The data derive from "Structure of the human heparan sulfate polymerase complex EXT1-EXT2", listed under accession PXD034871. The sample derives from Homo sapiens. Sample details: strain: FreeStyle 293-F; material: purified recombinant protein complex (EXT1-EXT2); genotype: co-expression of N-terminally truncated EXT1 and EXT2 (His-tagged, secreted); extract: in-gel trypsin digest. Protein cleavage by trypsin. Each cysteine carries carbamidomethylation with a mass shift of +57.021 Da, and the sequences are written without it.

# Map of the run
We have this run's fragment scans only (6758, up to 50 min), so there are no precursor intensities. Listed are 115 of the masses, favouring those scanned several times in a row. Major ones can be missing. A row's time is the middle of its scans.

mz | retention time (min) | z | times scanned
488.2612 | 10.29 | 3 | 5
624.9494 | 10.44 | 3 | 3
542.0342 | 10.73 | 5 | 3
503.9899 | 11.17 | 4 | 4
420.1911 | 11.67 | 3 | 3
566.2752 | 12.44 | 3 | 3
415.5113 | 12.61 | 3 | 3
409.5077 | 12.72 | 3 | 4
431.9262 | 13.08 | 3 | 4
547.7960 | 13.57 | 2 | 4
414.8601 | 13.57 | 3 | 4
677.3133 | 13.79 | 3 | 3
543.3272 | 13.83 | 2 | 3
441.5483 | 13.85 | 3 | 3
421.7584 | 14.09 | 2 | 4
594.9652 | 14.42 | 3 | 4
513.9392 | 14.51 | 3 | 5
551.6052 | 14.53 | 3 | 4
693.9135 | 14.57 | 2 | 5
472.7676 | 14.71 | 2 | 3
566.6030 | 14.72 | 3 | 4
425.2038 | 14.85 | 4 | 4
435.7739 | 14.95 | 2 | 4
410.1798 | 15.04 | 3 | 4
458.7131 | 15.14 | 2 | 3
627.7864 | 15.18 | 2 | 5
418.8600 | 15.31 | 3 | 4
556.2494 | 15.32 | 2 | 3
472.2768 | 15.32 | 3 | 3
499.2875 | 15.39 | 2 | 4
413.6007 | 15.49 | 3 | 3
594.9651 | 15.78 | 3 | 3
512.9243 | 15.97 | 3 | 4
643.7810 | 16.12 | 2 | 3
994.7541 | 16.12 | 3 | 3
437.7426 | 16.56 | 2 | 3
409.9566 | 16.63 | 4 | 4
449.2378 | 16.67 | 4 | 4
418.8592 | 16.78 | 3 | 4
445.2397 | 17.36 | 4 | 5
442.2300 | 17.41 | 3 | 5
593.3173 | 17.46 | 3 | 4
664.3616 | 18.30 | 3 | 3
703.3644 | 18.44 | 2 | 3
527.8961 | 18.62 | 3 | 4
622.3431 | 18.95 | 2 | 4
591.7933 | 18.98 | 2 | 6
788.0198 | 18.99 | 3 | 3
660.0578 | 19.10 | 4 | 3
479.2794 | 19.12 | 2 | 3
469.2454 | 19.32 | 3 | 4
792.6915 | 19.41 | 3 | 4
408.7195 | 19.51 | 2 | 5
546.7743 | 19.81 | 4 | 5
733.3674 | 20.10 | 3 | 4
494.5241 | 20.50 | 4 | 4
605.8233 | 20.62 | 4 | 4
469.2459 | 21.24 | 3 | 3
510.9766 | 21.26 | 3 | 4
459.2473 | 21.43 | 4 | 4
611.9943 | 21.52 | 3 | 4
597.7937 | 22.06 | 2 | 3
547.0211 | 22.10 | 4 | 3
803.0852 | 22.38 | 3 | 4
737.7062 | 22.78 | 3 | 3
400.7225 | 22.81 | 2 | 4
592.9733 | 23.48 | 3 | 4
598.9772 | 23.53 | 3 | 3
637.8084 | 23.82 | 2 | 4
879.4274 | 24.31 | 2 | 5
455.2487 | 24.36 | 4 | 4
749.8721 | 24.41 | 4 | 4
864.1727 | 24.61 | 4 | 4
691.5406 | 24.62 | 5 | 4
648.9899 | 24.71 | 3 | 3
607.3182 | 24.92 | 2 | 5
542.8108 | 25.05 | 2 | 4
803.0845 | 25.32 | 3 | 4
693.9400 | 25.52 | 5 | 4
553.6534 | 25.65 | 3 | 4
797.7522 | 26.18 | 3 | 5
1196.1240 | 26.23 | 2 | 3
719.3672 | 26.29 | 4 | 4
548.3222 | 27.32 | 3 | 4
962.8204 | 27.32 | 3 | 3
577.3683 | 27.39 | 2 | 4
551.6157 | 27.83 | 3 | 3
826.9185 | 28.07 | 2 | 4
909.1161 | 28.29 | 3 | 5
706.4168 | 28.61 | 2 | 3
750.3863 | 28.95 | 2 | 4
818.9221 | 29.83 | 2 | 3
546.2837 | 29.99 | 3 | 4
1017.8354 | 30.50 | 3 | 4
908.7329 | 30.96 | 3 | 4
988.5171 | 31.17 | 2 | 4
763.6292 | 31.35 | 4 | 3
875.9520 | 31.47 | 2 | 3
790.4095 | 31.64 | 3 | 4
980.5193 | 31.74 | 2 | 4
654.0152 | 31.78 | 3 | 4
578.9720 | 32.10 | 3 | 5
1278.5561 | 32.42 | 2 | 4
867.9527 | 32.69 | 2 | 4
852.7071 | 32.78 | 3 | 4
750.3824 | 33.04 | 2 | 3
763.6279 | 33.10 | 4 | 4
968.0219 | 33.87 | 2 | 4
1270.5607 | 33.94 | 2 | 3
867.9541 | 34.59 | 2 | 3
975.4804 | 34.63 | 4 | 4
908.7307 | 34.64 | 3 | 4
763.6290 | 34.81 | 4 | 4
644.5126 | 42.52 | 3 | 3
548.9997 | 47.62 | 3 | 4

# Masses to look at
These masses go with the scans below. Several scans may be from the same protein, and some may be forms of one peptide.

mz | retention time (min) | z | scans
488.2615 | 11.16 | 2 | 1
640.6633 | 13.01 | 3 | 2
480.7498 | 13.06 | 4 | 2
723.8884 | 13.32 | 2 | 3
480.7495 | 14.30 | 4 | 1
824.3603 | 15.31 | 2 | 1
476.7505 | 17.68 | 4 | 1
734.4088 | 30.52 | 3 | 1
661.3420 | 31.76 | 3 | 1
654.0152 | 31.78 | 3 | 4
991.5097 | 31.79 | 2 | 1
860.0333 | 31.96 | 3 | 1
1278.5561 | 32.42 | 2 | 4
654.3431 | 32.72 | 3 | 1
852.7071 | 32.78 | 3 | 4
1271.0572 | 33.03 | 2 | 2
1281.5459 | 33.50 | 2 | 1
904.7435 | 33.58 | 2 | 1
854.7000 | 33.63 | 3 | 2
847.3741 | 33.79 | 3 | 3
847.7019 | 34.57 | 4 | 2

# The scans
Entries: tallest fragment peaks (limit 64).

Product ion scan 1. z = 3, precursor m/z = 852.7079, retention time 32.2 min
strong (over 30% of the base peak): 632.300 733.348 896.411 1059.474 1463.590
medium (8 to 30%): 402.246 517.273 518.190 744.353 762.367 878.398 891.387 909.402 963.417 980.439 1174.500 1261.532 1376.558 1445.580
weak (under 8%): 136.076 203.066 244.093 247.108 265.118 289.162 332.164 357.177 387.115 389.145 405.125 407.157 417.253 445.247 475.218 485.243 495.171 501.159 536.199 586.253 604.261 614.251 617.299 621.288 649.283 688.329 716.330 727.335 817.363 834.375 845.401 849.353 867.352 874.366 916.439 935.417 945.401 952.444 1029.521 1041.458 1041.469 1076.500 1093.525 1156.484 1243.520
Fragment assignments: 289.162 is y2; 402.246 is y3; 517.273 is y4; 632.300 is y5; 733.348 is y6; 896.411 is y7; 1059.474 is y8; 1174.500 is y9; 1261.532 is y10; 1376.558 is y11; 1463.590 is y12; 407.157 is b3; 536.199 is b4; 649.283 is b5; 762.367 is b6; 909.402 is b7; 980.439 is b8; 1093.525 is b9; 878.398 is y7-18; 1041.469 is y8-18; 1156.484 is y9-18; 1243.520 is y10-18; 1445.580 is y12-18; 389.145 is b3-18; 518.190 is b4-18; 744.353 is b6-18; 845.401 is b7-64; 891.387 is b7-18; 916.439 is b8-64; 963.417 is b8-17; 1029.521 is b9-64; 1076.500 is b9-17; 265.118 is a2; 621.288 is a5; 952.444 is a8; 203.066 is SD internal; 244.093 is NE internal; 332.164 is LM[+15.9949]A internal; 357.177 is NEL internal; 405.125 is SDSD internal; 445.247 is LLM[+15.9949]A internal; 495.171 is YTDD internal; 136.076 is immonium Y
Peptide call: EYNELLM[+15.9949]AISDSDYYTDDINR
P(correct): 99%
Runners-up: n/a

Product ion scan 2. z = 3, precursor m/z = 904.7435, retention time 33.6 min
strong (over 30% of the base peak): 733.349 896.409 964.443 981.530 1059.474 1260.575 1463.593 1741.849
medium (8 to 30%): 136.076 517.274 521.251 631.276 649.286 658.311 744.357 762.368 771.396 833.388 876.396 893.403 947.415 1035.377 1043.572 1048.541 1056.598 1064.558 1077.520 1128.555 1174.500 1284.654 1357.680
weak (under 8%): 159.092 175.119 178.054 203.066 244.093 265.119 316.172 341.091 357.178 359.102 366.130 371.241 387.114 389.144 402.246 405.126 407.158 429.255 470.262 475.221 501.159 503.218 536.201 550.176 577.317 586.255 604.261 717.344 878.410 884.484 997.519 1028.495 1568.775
Relative to scan 1, the neutral mass is about 156.11 Da heavier. Shared peaks include that scan's y3, y4, y6, y7, y8, y9 and y12.
Fragment assignments: 175.119 is y1; 402.246 is y3; 517.274 is y4; 733.349 is y6; 896.409 is y7; 1059.474 is y8; 1174.500 is y9; 631.276 is y10^2; 1463.593 is y12; 717.344 is b12-18^2; 357.178 is NEL internal; 366.130 is SDY internal; 389.144 is EYN-18 internal; 405.126 is SDSD internal; 407.158 is EYN internal; 470.262 is NELL internal; 536.201 is EYNE internal; 136.076 is immonium Y
Peptide call: REYNELLM[+15.9949]AISDSDYYTDDINR
P(correct): 90%
Runners-up: n/a

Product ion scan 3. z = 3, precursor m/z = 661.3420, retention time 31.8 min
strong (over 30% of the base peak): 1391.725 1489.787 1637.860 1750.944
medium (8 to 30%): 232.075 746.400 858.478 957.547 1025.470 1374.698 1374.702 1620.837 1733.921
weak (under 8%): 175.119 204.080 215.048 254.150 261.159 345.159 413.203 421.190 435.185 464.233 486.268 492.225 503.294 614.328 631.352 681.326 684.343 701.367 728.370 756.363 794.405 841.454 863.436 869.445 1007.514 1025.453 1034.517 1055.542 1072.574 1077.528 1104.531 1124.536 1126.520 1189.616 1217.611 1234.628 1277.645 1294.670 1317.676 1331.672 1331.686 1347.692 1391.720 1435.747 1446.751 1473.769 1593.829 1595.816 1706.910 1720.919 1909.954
Fragment assignments: 175.119 is y1; 503.294 is y4; 631.352 is y5; 858.478 is y7; 957.547 is y8; 1294.670 is y11; 1391.725 is y12; 1637.860 is y14; 1750.944 is y15; 232.075 is b2; 345.159 is b3; 492.225 is b4; 1025.470 is b9; 1124.536 is b10; 486.268 is y4-17; 614.328 is y5-17; 728.370 is y6-17; 841.454 is y7-17; 1077.528 is y9-17; 1277.645 is y11-17; 1374.698 is y12-17; 1473.769 is y13-17; 1620.837 is y14-17; 1733.921 is y15-17; 204.080 is a2; 464.233 is a4; 261.159 is LF internal; 421.190 is CLF internal; 435.185 is PSID[+21.9819] internal
Peptide call: ACLFVPSIDVLNQNTLR and a sodium ion in place of a proton (+21.982 Da), position not fixed by the fragments
P(correct): 90%
Runners-up: n/a

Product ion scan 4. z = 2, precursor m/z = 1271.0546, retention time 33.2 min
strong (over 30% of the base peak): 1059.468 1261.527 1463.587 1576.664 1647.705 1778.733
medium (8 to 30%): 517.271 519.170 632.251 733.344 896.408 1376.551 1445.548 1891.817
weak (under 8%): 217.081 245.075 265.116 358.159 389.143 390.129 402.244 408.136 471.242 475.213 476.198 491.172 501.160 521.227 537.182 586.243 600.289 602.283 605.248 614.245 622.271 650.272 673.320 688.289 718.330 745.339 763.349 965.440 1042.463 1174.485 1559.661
Relative to scan 1, this peptide measures about 15.01 Da lighter. The peaks in common include that scan's y4, y6, y7, y8, y9, y10, y11 and y12.
Fragment assignments: 402.244 is y3; 517.271 is y4; 733.344 is y6; 896.408 is y7; 1059.468 is y8; 1174.485 is y9; 1261.527 is y10; 1376.551 is y11; 1463.587 is y12; 1576.664 is y13; 1647.705 is y14; 1778.733 is y15; 1891.817 is y16; 408.136 is b3; 537.182 is b4; 650.272 is b5; 763.349 is b6; 622.271 is y10-18^2; 1559.661 is y13-17; 390.129 is b3-18; 519.170 is b4-18; 632.251 is b5-18; 745.339 is b6-18; 265.116 is a2; 217.081 is TD internal; 245.075 is N[+0.9840]E internal; 358.159 is N[+0.9840]EL internal; 471.242 is N[+0.9840]ELL internal
Peptide call: EYN[+0.9840]ELLMAISDSDYYTDDINR
P(correct): 95%
Runners-up: n/a

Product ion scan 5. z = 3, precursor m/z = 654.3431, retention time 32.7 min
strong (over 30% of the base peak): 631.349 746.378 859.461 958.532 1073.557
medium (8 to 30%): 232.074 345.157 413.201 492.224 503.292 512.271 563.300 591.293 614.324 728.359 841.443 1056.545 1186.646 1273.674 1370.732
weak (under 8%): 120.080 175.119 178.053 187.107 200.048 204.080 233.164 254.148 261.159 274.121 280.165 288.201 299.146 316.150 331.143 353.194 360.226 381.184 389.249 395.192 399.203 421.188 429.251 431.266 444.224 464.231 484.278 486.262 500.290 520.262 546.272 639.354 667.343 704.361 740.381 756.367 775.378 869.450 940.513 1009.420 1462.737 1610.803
Against scan 3, this peptide measures about 21.00 Da lighter. The peaks in common include that scan's b2, b3, b4, y1, y4 and y5. Moved by the same mass: that scan's y11 to 1273.674, y12 to 1370.732.
Fragment assignments: 175.119 is y1; 288.201 is y2; 389.249 is y3; 503.292 is y4; 631.349 is y5; 746.378 is y6; 859.461 is y7; 958.532 is y8; 1073.557 is y9; 1186.646 is y10; 1273.674 is y11; 1370.732 is y12; 232.074 is b2; 345.157 is b3; 492.224 is b4; 591.293 is b5; 775.378 is b7; 486.262 is y4-17; 614.324 is y5-17; 728.359 is y6-18; 841.443 is y7-18; 940.513 is y8-18; 204.080 is a2; 464.231 is a4; 563.300 is a5; 233.164 is LF-28 internal; 261.159 is LF internal; 274.121 is CL internal; 316.150 is SID internal; 360.226 is LFV internal; 413.201 is PSID internal; 421.188 is CLF internal; 512.271 is PSIDV internal; 120.080 is immonium F
Peptide call: ACLFVPSIDVLN[+0.9840]QNTLR
P(correct): 99%
Runners-up: n/a

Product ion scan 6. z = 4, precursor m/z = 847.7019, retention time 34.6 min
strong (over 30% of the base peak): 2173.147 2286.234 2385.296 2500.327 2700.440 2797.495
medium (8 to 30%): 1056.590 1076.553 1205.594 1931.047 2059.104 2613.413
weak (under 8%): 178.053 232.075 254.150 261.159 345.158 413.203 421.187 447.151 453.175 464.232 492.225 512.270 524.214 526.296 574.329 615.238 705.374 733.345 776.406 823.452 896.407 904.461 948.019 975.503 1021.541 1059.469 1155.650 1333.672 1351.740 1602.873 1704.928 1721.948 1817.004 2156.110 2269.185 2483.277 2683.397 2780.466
Compared with scan 3, this peptide measures about 1405.77 Da heavier. The peaks in common include that scan's b2, b3 and b4. Shifted by that mass: that scan's y11 to 2700.440 (y24 here), y12 to 2797.495 (y25 here).
Fragment assignments: 574.329 is y5; 705.374 is y6; 776.406 is y7; 904.461 is y8; 975.503 is y9; 1076.553 is y10; 1205.594 is y11; 1602.873 is y14; 1817.004 is y16; 1931.047 is y17; 2059.104 is y18; 2173.147 is y19; 2286.234 is y20; 2385.296 is y21; 2500.327 is y22; 2613.413 is y23; 2700.440 is y24; 2797.495 is y25; 232.075 is b2; 345.158 is b3; 492.225 is b4; 2683.397 is b24; 1021.541 is y18-17^2; 2156.110 is y19-17; 2780.466 is y25-17; 464.232 is a4; 261.159 is LF internal; 413.203 is PSID internal; 421.187 is CLF internal; 512.270 is PSIDV internal
Peptide call: ACLFVPSIDVLNQNTLRIKETAQAMAQLSR
P(correct): 99%
Runners-up: n/a

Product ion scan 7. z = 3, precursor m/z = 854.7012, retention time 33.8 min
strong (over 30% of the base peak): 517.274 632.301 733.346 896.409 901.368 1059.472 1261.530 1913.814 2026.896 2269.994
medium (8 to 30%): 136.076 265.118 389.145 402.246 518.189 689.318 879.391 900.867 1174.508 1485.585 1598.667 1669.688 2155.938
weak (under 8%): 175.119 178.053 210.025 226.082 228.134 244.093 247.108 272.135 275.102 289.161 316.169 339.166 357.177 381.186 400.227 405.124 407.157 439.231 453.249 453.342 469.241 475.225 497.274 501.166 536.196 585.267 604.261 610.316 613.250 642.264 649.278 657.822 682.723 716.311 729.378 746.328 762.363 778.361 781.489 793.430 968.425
Against scan 1, the neutral mass is about 5.98 Da heavier. Recurring here: that scan's y3, y4, y5, y6, y7, y8, y9 and y10.
Fragment assignments: 175.119 is y1; 289.161 is y2; 402.246 is y3; 517.274 is y4; 632.301 is y5; 733.346 is y6; 896.409 is y7; 1059.472 is y8; 1174.508 is y9; 1261.530 is y10; 1485.585 is y12; 1598.667 is y13; 1669.688 is y14; 900.867 is y15^2; 1913.814 is y16; 2026.896 is y17; 2155.938 is y18; 2269.994 is y19; 407.157 is b3; 536.196 is b4; 649.278 is b5; 762.363 is b6; 272.135 is y2-17; 716.311 is y6-17; 879.391 is y7-17; 275.102 is b2-18; 389.145 is b3-18; 518.189 is b4-18; 265.118 is a2; 226.082 is NE-18 internal; 228.134 is IN internal; 244.093 is NE internal; 316.169 is LMA internal; 339.166 is NEL-18 internal; 357.177 is NEL internal; 136.076 is immonium Y; 901.368 is y15^2 iso1
Peptide call: EYNELLMAISDSDYYTDDINR plus a sodium ion in place of a proton (+21.982 Da), site not determined
P(correct): 90%
Runners-up: n/a

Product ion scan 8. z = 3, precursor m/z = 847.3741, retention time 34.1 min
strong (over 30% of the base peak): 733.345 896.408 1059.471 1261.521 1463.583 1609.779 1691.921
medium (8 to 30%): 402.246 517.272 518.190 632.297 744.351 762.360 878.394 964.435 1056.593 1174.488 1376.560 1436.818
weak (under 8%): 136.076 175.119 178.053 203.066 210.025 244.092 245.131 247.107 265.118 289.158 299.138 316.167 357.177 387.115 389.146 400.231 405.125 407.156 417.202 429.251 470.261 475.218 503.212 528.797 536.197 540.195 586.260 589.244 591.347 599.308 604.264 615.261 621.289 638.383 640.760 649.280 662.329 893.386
Relative to scan 4, the neutral mass is about 0.99 Da lighter. The peaks in common include that scan's y4, y6, y7, y8, y9, y10, y11 and y12. Moved by the same mass: that scan's b4 to 536.197, b5 to 649.280, b6 to 762.360.
Fragment assignments: 175.119 is y1; 289.158 is y2; 402.246 is y3; 517.272 is y4; 632.297 is y5; 733.345 is y6; 896.408 is y7; 1059.471 is y8; 1174.488 is y9; 1261.521 is y10; 1376.560 is y11; 1463.583 is y12; 407.156 is b3; 536.197 is b4; 649.280 is b5; 762.360 is b6; 964.435 is b8; 615.261 is y5-17; 878.394 is y7-18; 389.146 is b3-18; 518.190 is b4-18; 744.351 is b6-18; 265.118 is a2; 621.289 is a5; 203.066 is SD internal; 244.092 is NE internal; 245.131 is LM internal; 316.167 is LMA internal; 357.177 is NEL internal; 405.125 is SDSD internal; 429.251 is LLMA internal; 470.261 is NELL internal; 136.076 is immonium Y
Peptide call: EYNELLMAISDSDYYTDDINR
P(correct): 99%
Runners-up: n/a

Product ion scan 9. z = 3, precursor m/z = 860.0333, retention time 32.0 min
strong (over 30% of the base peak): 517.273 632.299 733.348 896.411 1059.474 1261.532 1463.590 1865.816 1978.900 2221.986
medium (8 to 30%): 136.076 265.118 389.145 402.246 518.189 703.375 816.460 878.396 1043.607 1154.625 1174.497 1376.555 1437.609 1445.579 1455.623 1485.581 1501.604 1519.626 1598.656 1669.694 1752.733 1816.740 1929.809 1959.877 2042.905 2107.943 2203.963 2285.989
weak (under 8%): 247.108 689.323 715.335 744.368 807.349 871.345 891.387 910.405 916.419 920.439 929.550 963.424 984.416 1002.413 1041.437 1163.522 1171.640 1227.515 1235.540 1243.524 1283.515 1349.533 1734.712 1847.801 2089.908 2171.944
Against scan 7, the neutral mass is about 16.00 Da heavier. Shared peaks include scan 7's y6, y7, y8, y9, y10, y12, y13 and y14. Moved by the same mass: that scan's y16 to 1929.809, y17 to 2042.905, y18 to 2171.944, y19 to 2285.989.
Fragment assignments: 402.246 is y3; 517.273 is y4; 632.299 is y5; 733.348 is y6; 896.411 is y7; 1059.474 is y8; 1174.497 is y9; 1261.532 is y10; 1485.581 is y12; 1598.656 is y13; 1669.694 is y14; 1816.740 is y15; 1929.809 is y16; 2042.905 is y17; 2171.944 is y18; 2285.989 is y19; 1519.626 is b13; 715.335 is y6-18; 878.396 is y7-18; 1243.524 is y10-18; 1752.733 is y15-64; 1865.816 is y16-64; 1978.900 is y17-64; 2107.943 is y18-64; 2221.986 is y19-64; 389.145 is b3-18; 518.189 is b4-18; 891.387 is b7-18; 1163.522 is b10-17; 1455.623 is b13-64; 1501.604 is b13-18; 265.118 is a2; 136.076 is immonium Y
Peptide call: EYNELLM[+15.9949]AISDSDYYTDDINR, carrying a sodium ion in place of a proton (+21.982 Da) at an undetermined site
P(correct): 90%
Runners-up: n/a

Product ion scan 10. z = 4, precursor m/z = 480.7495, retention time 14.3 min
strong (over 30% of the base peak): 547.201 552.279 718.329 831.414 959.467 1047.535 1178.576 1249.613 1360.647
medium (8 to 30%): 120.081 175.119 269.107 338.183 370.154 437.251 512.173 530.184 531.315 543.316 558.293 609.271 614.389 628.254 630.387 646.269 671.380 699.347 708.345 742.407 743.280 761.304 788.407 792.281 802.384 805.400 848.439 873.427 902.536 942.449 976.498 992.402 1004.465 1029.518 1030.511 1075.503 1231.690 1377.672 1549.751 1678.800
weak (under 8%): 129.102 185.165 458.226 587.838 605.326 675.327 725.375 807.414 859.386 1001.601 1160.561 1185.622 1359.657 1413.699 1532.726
Fragment assignments: 175.119 is y1; 848.439 is y6; 976.498 is y7; 1047.535 is y8; 1178.576 is y9; 1249.613 is y10; 1377.672 is y11; 1549.751 is y13; 1678.800 is y14; 543.316 is b5; 671.380 is b6; 742.407 is b7; 1185.622 is b11; 718.329 is y5-17; 831.414 is y6-17; 959.467 is y7-17; 1029.518 is y8-18; 1030.511 is y8-17; 1160.561 is y9-18; 1359.657 is y11-18; 1360.647 is y11-17; 1532.726 is y13-17; 807.414 is b14-17^2
Peptide call: IKETAQAMAQLSRW[+15.9949]DR
P(correct): 95%
Runners-up: n/a

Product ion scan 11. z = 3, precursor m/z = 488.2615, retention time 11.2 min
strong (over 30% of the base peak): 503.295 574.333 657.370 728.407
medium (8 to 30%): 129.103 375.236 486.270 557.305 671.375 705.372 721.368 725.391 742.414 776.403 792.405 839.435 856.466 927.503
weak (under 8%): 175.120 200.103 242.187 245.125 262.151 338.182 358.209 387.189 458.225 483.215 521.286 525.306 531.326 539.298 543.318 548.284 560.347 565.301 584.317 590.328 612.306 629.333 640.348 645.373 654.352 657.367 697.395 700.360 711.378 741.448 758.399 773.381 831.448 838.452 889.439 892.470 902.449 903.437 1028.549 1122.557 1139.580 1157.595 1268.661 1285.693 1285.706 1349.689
Against scan 10, this peptide measures about 457.21 Da lighter. The peaks in common include that scan's b5, b6, b7 and y1. Moved by the same mass: that scan's y9 to 721.368 (y6 here), y10 to 792.405 (y7 here).
Fragment assignments: 175.120 is y1; 262.151 is y2; 375.236 is y3; 503.295 is y4; 574.333 is y5; 721.368 is y6; 792.405 is y7; 1349.689 is y12; 242.187 is b2; 543.318 is b5; 671.375 is b6; 742.414 is b7; 245.125 is y2-17; 358.209 is y3-17; 486.270 is y4-17; 557.305 is y5-17; 657.370 is y6-64; 728.407 is y7-64; 856.466 is y8-64; 902.449 is y8-18; 903.437 is y8-17; 927.503 is y9-64; 1028.549 is y10-64; 1157.595 is y11-64; 1285.693 is y12-64; 525.306 is b5-18; 654.352 is b6-17; 725.391 is b7-17; 200.103 is AQ internal
Peptide call: IKETAQAM[+15.9949]AQLSR
P(correct): 99%
Runners-up: n/a

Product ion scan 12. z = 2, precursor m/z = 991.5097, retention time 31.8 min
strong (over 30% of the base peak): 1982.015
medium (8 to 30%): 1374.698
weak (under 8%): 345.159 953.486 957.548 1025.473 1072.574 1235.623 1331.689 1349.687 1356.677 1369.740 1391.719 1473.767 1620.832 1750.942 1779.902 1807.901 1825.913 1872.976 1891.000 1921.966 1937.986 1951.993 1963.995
Fragment assignments: 957.548 is y8; 1391.719 is y12; 1750.942 is y15; 345.159 is b3; 1025.473 is b9; 1807.901 is b16; 1374.698 is y12-17; 1473.767 is y13-17; 1620.832 is y14-17; 1779.902 is a16; 1982.015 is parent
Peptide call: ACLFVPSIDVLNQNTLR with a sodium ion in place of a proton (+21.982 Da); the site is not settled
P(correct): 40%
Runners-up: n/a

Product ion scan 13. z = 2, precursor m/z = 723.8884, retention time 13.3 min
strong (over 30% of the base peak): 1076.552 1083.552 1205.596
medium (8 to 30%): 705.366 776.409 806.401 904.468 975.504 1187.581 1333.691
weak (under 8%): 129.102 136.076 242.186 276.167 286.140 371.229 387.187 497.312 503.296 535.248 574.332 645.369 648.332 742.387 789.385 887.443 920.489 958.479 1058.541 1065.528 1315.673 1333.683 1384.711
Against scan 11, this peptide measures about 16.00 Da lighter. The peaks in common include that scan's b2, y4 and y5. Shifted by that mass: scan 11's y6 to 705.366, y7 to 776.409, y12 to 1333.691.
Fragment assignments: 503.296 is y4; 574.332 is y5; 705.366 is y6; 776.409 is y7; 904.468 is y8; 975.504 is y9; 1076.552 is y10; 1205.596 is y11; 1333.691 is y12; 242.186 is b2; 371.229 is b3; 887.443 is y8-17; 958.479 is y9-17; 1058.541 is y10-18; 1187.581 is y11-18; 1315.673 is y12-18
Peptide call: IKETAQAMAQLSR
P(correct): 99%
Runners-up: n/a

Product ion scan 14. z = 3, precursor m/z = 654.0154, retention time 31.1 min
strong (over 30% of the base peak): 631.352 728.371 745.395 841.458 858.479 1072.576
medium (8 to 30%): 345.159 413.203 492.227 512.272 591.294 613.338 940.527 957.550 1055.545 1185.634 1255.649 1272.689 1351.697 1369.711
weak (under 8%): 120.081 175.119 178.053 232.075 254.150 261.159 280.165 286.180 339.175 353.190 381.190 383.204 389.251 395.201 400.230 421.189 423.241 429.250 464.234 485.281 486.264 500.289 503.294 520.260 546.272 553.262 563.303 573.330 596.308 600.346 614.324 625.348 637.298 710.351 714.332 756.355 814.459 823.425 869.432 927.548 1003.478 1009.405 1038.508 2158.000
Against scan 5, this peptide measures about 0.98 Da lighter. Recurring here: that scan's b2, b3, b4, b5, y1, y3, y4 and y5. Shifted by that mass: that scan's y6 to 745.395, y7 to 858.479, y8 to 957.550, y9 to 1072.576, y11 to 1272.689.
Fragment assignments: 175.119 is y1; 389.251 is y3; 503.294 is y4; 631.352 is y5; 745.395 is y6; 858.479 is y7; 957.550 is y8; 1072.576 is y9; 1272.689 is y11; 232.075 is b2; 345.159 is b3; 492.227 is b4; 591.294 is b5; 485.281 is y4-18; 486.264 is y4-17; 613.338 is y5-18; 614.324 is y5-17; 728.371 is y6-17; 841.458 is y7-17; 940.527 is y8-17; 1055.545 is y9-17; 464.234 is a4; 563.303 is a5; 261.159 is LF internal; 413.203 is PSID internal; 421.189 is CLF internal; 512.272 is PSIDV internal; 520.260 is CLFV internal; 120.081 is immonium F
Peptide call: ACLFVPSIDVLNQNTLR
P(correct): 99%
Runners-up: n/a

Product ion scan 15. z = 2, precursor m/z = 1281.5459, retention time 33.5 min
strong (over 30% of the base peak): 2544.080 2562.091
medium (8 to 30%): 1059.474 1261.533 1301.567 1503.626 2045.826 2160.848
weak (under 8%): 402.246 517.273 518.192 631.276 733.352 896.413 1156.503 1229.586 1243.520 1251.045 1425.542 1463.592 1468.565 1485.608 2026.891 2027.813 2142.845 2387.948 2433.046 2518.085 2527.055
Fragment assignments: 402.246 is y3; 517.273 is y4; 733.352 is y6; 896.413 is y7; 1059.474 is y8; 1261.533 is y10; 631.276 is y10^2; 1463.592 is y12; 2433.046 is y20; 1301.567 is b11; 1503.626 is b13; 2045.826 is b17; 2160.848 is b18; 1243.520 is y10-18; 1485.608 is b13-18; 2027.813 is b17-18; 2142.845 is b18-18; 2562.091 is parent
Peptide call: EYNELLMAISDSDYYTDDINR with a sodium ion in place of a proton (+21.982 Da) (unlocalised)
P(correct): 40%
Runners-up: n/a

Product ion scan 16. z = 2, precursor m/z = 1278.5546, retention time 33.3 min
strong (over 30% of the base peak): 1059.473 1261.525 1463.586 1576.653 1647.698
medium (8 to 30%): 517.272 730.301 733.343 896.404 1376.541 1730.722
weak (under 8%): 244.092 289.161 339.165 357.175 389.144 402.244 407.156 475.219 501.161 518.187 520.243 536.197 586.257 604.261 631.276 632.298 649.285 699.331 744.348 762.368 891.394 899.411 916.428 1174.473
The same neutral mass as scan 1, at another charge. The peaks in common include that scan's y4, y5, y6, y7, y8, y10, y11 and y12.
Fragment assignments: 289.161 is y2; 402.244 is y3; 517.272 is y4; 632.298 is y5; 733.343 is y6; 896.404 is y7; 1059.473 is y8; 1261.525 is y10; 631.276 is y10^2; 1376.541 is y11; 1463.586 is y12; 1576.653 is y13; 1647.698 is y14; 407.156 is b3; 536.197 is b4; 649.285 is b5; 762.368 is b6; 389.144 is b3-18; 518.187 is b4-18; 744.348 is b6-18; 891.394 is b7-18; 244.092 is NE internal; 339.165 is NEL-18 internal; 357.175 is NEL internal
Peptide call: EYNELLM[+15.9949]AISDSDYYTDDINR
P(correct): 99%
Runners-up: n/a

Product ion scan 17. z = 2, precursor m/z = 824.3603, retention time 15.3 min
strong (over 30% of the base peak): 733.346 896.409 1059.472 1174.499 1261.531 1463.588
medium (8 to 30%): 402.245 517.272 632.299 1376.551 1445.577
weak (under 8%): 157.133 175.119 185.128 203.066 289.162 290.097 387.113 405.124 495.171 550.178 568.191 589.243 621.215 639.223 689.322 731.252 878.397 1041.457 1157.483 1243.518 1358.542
Against scan 8, this peptide measures about 892.39 Da lighter. Shared peaks include scan 8's y5, y6, y7, y8, y9, y10, y11 and y12.
Fragment assignments: 175.119 is y1; 289.162 is y2; 402.245 is y3; 517.272 is y4; 632.299 is y5; 733.346 is y6; 896.409 is y7; 1059.472 is y8; 1174.499 is y9; 1261.531 is y10; 1376.551 is y11; 1463.588 is y12; 185.128 is b2; 589.243 is b6; 878.397 is y7-18; 1041.457 is y8-18; 1157.483 is y9-17; 1243.518 is y10-18; 1358.542 is y11-18; 1445.577 is y12-18; 157.133 is a2; 203.066 is SD internal; 290.097 is SDS internal; 405.124 is SDSD internal; 495.171 is YTDD internal
Peptide call: AISDSDYYTDDINR
P(correct): 99%
Runners-up: n/a

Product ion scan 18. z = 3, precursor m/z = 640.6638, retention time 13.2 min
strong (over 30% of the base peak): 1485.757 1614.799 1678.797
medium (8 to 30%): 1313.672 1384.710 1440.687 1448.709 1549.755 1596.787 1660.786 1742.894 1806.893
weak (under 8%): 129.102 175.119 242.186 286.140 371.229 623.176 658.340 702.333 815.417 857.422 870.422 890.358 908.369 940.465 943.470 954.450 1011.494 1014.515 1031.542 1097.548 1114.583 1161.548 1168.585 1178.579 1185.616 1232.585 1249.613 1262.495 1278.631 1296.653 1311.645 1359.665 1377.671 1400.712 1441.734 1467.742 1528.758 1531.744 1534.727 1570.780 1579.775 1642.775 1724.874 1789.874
Same neutral mass as scan 10, at another charge. A modification may sit on another residue here, which would move the fragments between the two sites. Recurring here: that scan's y1, y9, y10, y11, y13 and y14.
Fragment assignments: 175.119 is y1; 1031.542 is y8; 1178.579 is y9; 1249.613 is y10; 1377.671 is y11; 1448.709 is y12; 1549.755 is y13; 1678.797 is y14; 1806.893 is y15; 242.186 is b2; 371.229 is b3; 702.333 is y5-17; 815.417 is y6-17; 1014.515 is y8-17; 1114.583 is y9-64; 1161.548 is y9-17; 1185.616 is y10-64; 1232.585 is y10-17; 1313.672 is y11-64; 1359.665 is y11-18; 1384.710 is y12-64; 1485.757 is y13-64; 1531.744 is y13-18; 1614.799 is y14-64; 1660.786 is y14-18; 1742.894 is y15-64; 1789.874 is y15-17
Peptide call: IKETAQAM[+15.9949]AQLSRWDR
P(correct): 99%
Runners-up: n/a

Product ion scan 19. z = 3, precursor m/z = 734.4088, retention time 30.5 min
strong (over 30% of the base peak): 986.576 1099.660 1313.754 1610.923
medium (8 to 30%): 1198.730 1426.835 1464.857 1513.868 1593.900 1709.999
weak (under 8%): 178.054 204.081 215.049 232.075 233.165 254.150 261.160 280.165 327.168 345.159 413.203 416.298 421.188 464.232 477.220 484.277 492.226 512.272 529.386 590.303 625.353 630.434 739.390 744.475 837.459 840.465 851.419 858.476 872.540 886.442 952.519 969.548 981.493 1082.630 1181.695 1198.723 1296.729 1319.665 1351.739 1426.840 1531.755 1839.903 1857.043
Compared with scan 14, this peptide measures about 241.18 Da heavier. The peaks in common include scan 14's b2, b3 and b4. Moved by the same mass: scan 14's y1 to 416.298 (y3 here), y3 to 630.434 (y5 here), y4 to 744.475 (y6 here), y5 to 872.540 (y7 here), y6 to 986.576 (y8 here).
Fragment assignments: 416.298 is y3; 529.386 is y4; 630.434 is y5; 744.475 is y6; 872.540 is y7; 986.576 is y8; 1099.660 is y9; 1198.730 is y10; 1313.754 is y11; 1426.840 is y12; 1513.868 is y13; 1610.923 is y14; 1709.999 is y15; 232.075 is b2; 345.159 is b3; 492.226 is b4; 969.548 is y8-17; 1082.630 is y9-17; 1181.695 is y10-17; 1296.729 is y11-17; 1593.900 is y14-17; 204.081 is a2; 464.232 is a4; 233.165 is LF-28 internal; 261.160 is LF internal; 413.203 is PSID internal; 421.188 is CLF internal; 512.272 is PSIDV internal; 625.353 is PSIDVL internal
Peptide call: ACLFVPSIDVLNQNTLRIK
P(correct): 99%
Runners-up: n/a

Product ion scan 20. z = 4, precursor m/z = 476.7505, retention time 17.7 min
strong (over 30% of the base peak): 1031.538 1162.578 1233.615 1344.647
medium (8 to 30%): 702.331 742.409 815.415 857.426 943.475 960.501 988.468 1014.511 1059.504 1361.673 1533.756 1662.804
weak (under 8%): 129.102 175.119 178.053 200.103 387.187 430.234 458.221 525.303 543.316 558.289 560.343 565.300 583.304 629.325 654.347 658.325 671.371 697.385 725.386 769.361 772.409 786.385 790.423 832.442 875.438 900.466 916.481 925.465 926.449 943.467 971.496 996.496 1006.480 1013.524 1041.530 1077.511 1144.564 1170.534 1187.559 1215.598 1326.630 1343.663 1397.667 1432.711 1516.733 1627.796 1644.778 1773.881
Relative to scan 10, the neutral mass is about 16.00 Da lighter. The peaks in common include that scan's b5, b6, b7 and y1. Moved by the same mass: scan 10's y6 to 832.442, y7 to 960.501, y8 to 1031.538, y9 to 1162.578, y10 to 1233.615.
Fragment assignments: 175.119 is y1; 832.442 is y6; 960.501 is y7; 1031.538 is y8; 1162.578 is y9; 1233.615 is y10; 1361.673 is y11; 1432.711 is y12; 1533.756 is y13; 1662.804 is y14; 543.316 is b5; 671.371 is b6; 742.409 is b7; 702.331 is y5-17; 815.415 is y6-17; 943.475 is y7-17; 1013.524 is y8-18; 1014.511 is y8-17; 1144.564 is y9-18; 1215.598 is y10-18; 1343.663 is y11-18; 1344.647 is y11-17; 1516.733 is y13-17; 1644.778 is y14-18; 1773.881 is y15-17; 525.303 is b5-18; 654.347 is b6-17; 725.386 is b7-17; 200.103 is AQ internal
Peptide call: IKETAQAMAQLSRWDR
P(correct): 99%
Runners-up: n/a

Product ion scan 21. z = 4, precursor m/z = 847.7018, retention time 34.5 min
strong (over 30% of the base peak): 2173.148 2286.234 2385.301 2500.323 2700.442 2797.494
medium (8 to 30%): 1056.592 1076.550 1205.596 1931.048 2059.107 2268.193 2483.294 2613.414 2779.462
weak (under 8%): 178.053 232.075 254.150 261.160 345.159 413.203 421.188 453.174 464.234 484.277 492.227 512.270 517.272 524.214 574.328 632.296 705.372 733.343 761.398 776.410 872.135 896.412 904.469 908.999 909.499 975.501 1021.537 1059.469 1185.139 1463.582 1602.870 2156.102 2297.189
The same precursor as scan 6 and at about the same time. Recurring here: scan 6's y18, y19, y20, y21, y22, y23, y24 and y25.
Fragment assignments: 574.328 is y5; 705.372 is y6; 776.410 is y7; 904.469 is y8; 975.501 is y9; 1076.550 is y10; 1205.596 is y11; 1602.870 is y14; 908.999 is y16^2; 1931.048 is y17; 2059.107 is y18; 2173.148 is y19; 2286.234 is y20; 2385.301 is y21; 2500.323 is y22; 2613.414 is y23; 2700.442 is y24; 2797.494 is y25; 232.075 is b2; 345.159 is b3; 492.227 is b4; 1021.537 is y18-17^2; 2483.294 is y22-17; 2779.462 is y25-18; 464.234 is a4; 261.160 is LF internal; 413.203 is PSID internal; 421.188 is CLF internal; 512.270 is PSIDV internal
Peptide call: ACLFVPSIDVLNQNTLRIKETAQAMAQLSR
P(correct): 99%
Runners-up: n/a
Another precursor seems to contribute: EYNELLMAISDSDYYTDDINR, charge 3, m/z 847.37; its peaks: 517.272 is y4; 632.296 is y5; 733.343 is y6; 896.412 is y7; 1059.469 is y8; 1463.582 is y12

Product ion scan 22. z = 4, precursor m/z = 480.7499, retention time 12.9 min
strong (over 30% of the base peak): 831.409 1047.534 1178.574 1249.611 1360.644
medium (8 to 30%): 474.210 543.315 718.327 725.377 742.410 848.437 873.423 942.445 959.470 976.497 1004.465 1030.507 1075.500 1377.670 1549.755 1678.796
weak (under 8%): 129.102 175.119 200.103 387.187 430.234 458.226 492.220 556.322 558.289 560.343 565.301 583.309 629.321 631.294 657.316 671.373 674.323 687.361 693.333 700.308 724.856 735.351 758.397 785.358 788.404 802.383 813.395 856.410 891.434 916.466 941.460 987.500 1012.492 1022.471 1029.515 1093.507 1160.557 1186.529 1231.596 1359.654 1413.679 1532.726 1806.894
Same neutral mass as scan 18, at another charge and at about the same time. A modification may sit on another residue here, which would move the fragments between the two sites. Shared peaks include scan 18's y1, y9, y10, y11, y13, y14 and y15.
Fragment assignments: 175.119 is y1; 492.220 is y3; 735.351 is y5; 848.437 is y6; 976.497 is y7; 1047.534 is y8; 1178.574 is y9; 1249.611 is y10; 1377.670 is y11; 724.856 is y12^2; 1549.755 is y13; 1678.796 is y14; 1806.894 is y15; 543.315 is b5; 671.373 is b6; 742.410 is b7; 474.210 is y3-18; 631.294 is y4-17; 718.327 is y5-17; 831.409 is y6-17; 959.470 is y7-17; 1029.515 is y8-18; 1030.507 is y8-17; 1160.557 is y9-18; 1231.596 is y10-18; 1359.654 is y11-18; 1360.644 is y11-17; 1532.726 is y13-17; 725.377 is b7-17; 200.103 is AQ internal
Peptide call: IKETAQAMAQLSRW[+15.9949]DR
P(correct): 99%
Runners-up: n/a

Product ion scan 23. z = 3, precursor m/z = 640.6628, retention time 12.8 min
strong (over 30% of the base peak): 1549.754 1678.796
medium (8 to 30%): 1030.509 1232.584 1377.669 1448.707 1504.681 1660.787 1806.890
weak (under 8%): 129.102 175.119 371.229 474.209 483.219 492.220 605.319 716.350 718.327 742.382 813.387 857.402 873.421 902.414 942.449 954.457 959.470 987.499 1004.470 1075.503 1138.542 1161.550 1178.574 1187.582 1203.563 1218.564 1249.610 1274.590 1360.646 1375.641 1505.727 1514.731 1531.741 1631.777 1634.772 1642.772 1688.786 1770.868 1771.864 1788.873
Same neutral mass as scan 10, at another charge, but 2 min earlier. Recurring here: scan 10's y1, y9, y10, y11, y13 and y14.
Fragment assignments: 175.119 is y1; 492.220 is y3; 1178.574 is y9; 1249.610 is y10; 1377.669 is y11; 1448.707 is y12; 1549.754 is y13; 1678.796 is y14; 1806.890 is y15; 371.229 is b3; 474.209 is y3-18; 718.327 is y5-17; 959.470 is y7-17; 1030.509 is y8-17; 1161.550 is y9-17; 1232.584 is y10-17; 1360.646 is y11-17; 716.350 is y12-17^2; 1531.741 is y13-18; 1660.787 is y14-18; 1788.873 is y15-18
Peptide call: IKETAQAMAQLSRW[+15.9949]DR
P(correct): 99%
Runners-up: n/a

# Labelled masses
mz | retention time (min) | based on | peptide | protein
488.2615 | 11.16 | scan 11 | IKETAQAM[+15.9949]AQLSR | EXT2
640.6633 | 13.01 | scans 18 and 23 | IKETAQAMAQLSRW[+15.9949]DR | EXT2
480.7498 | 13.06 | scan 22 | IKETAQAMAQLSRW[+15.9949]DR | EXT2
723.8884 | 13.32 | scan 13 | IKETAQAMAQLSR | EXT2
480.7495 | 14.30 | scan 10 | IKETAQAMAQLSRW[+15.9949]DR | EXT2
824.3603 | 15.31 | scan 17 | AISDSDYYTDDINR | EXT2
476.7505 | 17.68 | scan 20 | IKETAQAMAQLSRWDR | EXT2
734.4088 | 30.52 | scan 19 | ACLFVPSIDVLNQNTLRIK | EXT2
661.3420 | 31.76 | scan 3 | ACLFVPSIDVLNQNTLR and a sodium ion in place of a proton (+21.982 Da), position not fixed by the fragments | EXT2
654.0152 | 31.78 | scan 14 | ACLFVPSIDVLNQNTLR | EXT2
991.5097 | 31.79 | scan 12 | ACLFVPSIDVLNQNTLR and a sodium ion in place of a proton (+21.982 Da), position not fixed by the fragments (only a guess) | EXT2, if the peptide is right
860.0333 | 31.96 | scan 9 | EYNELLM[+15.9949]AISDSDYYTDDINR with a sodium ion in place of a proton (+21.982 Da) (unlocalised) | EXT2
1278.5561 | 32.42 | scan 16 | EYNELLM[+15.9949]AISDSDYYTDDINR | EXT2
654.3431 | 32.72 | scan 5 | ACLFVPSIDVLN[+0.9840]QNTLR | EXT2
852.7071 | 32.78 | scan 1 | EYNELLM[+15.9949]AISDSDYYTDDINR | EXT2
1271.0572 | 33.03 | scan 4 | EYN[+0.9840]ELLMAISDSDYYTDDINR | EXT2
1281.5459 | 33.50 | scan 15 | EYNELLMAISDSDYYTDDINR + a sodium ion in place of a proton (+21.982 Da) (site open) (only a guess) | EXT2, if the peptide is right
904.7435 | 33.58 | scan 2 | REYNELLM[+15.9949]AISDSDYYTDDINR | EXT2
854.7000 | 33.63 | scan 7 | EYNELLMAISDSDYYTDDINR with a sodium ion in place of a proton (+21.982 Da); the site is not settled | EXT2
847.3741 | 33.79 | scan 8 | EYNELLMAISDSDYYTDDINR | EXT2
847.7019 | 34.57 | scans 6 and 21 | ACLFVPSIDVLNQNTLRIKETAQAMAQLSR | EXT2

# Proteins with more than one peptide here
- Scans 1, 2, 3, 4, 5, 6, 7, 8, 9, 10, 11, 13, 14, 16, 17, 18, 19, 20, 21, 22 and 23: 8 peptides of Exostosin-2 (EXT2, Q93063). These scans cover residues 128-182 of its 718 residues. Scans 12 and 15 may belong here too.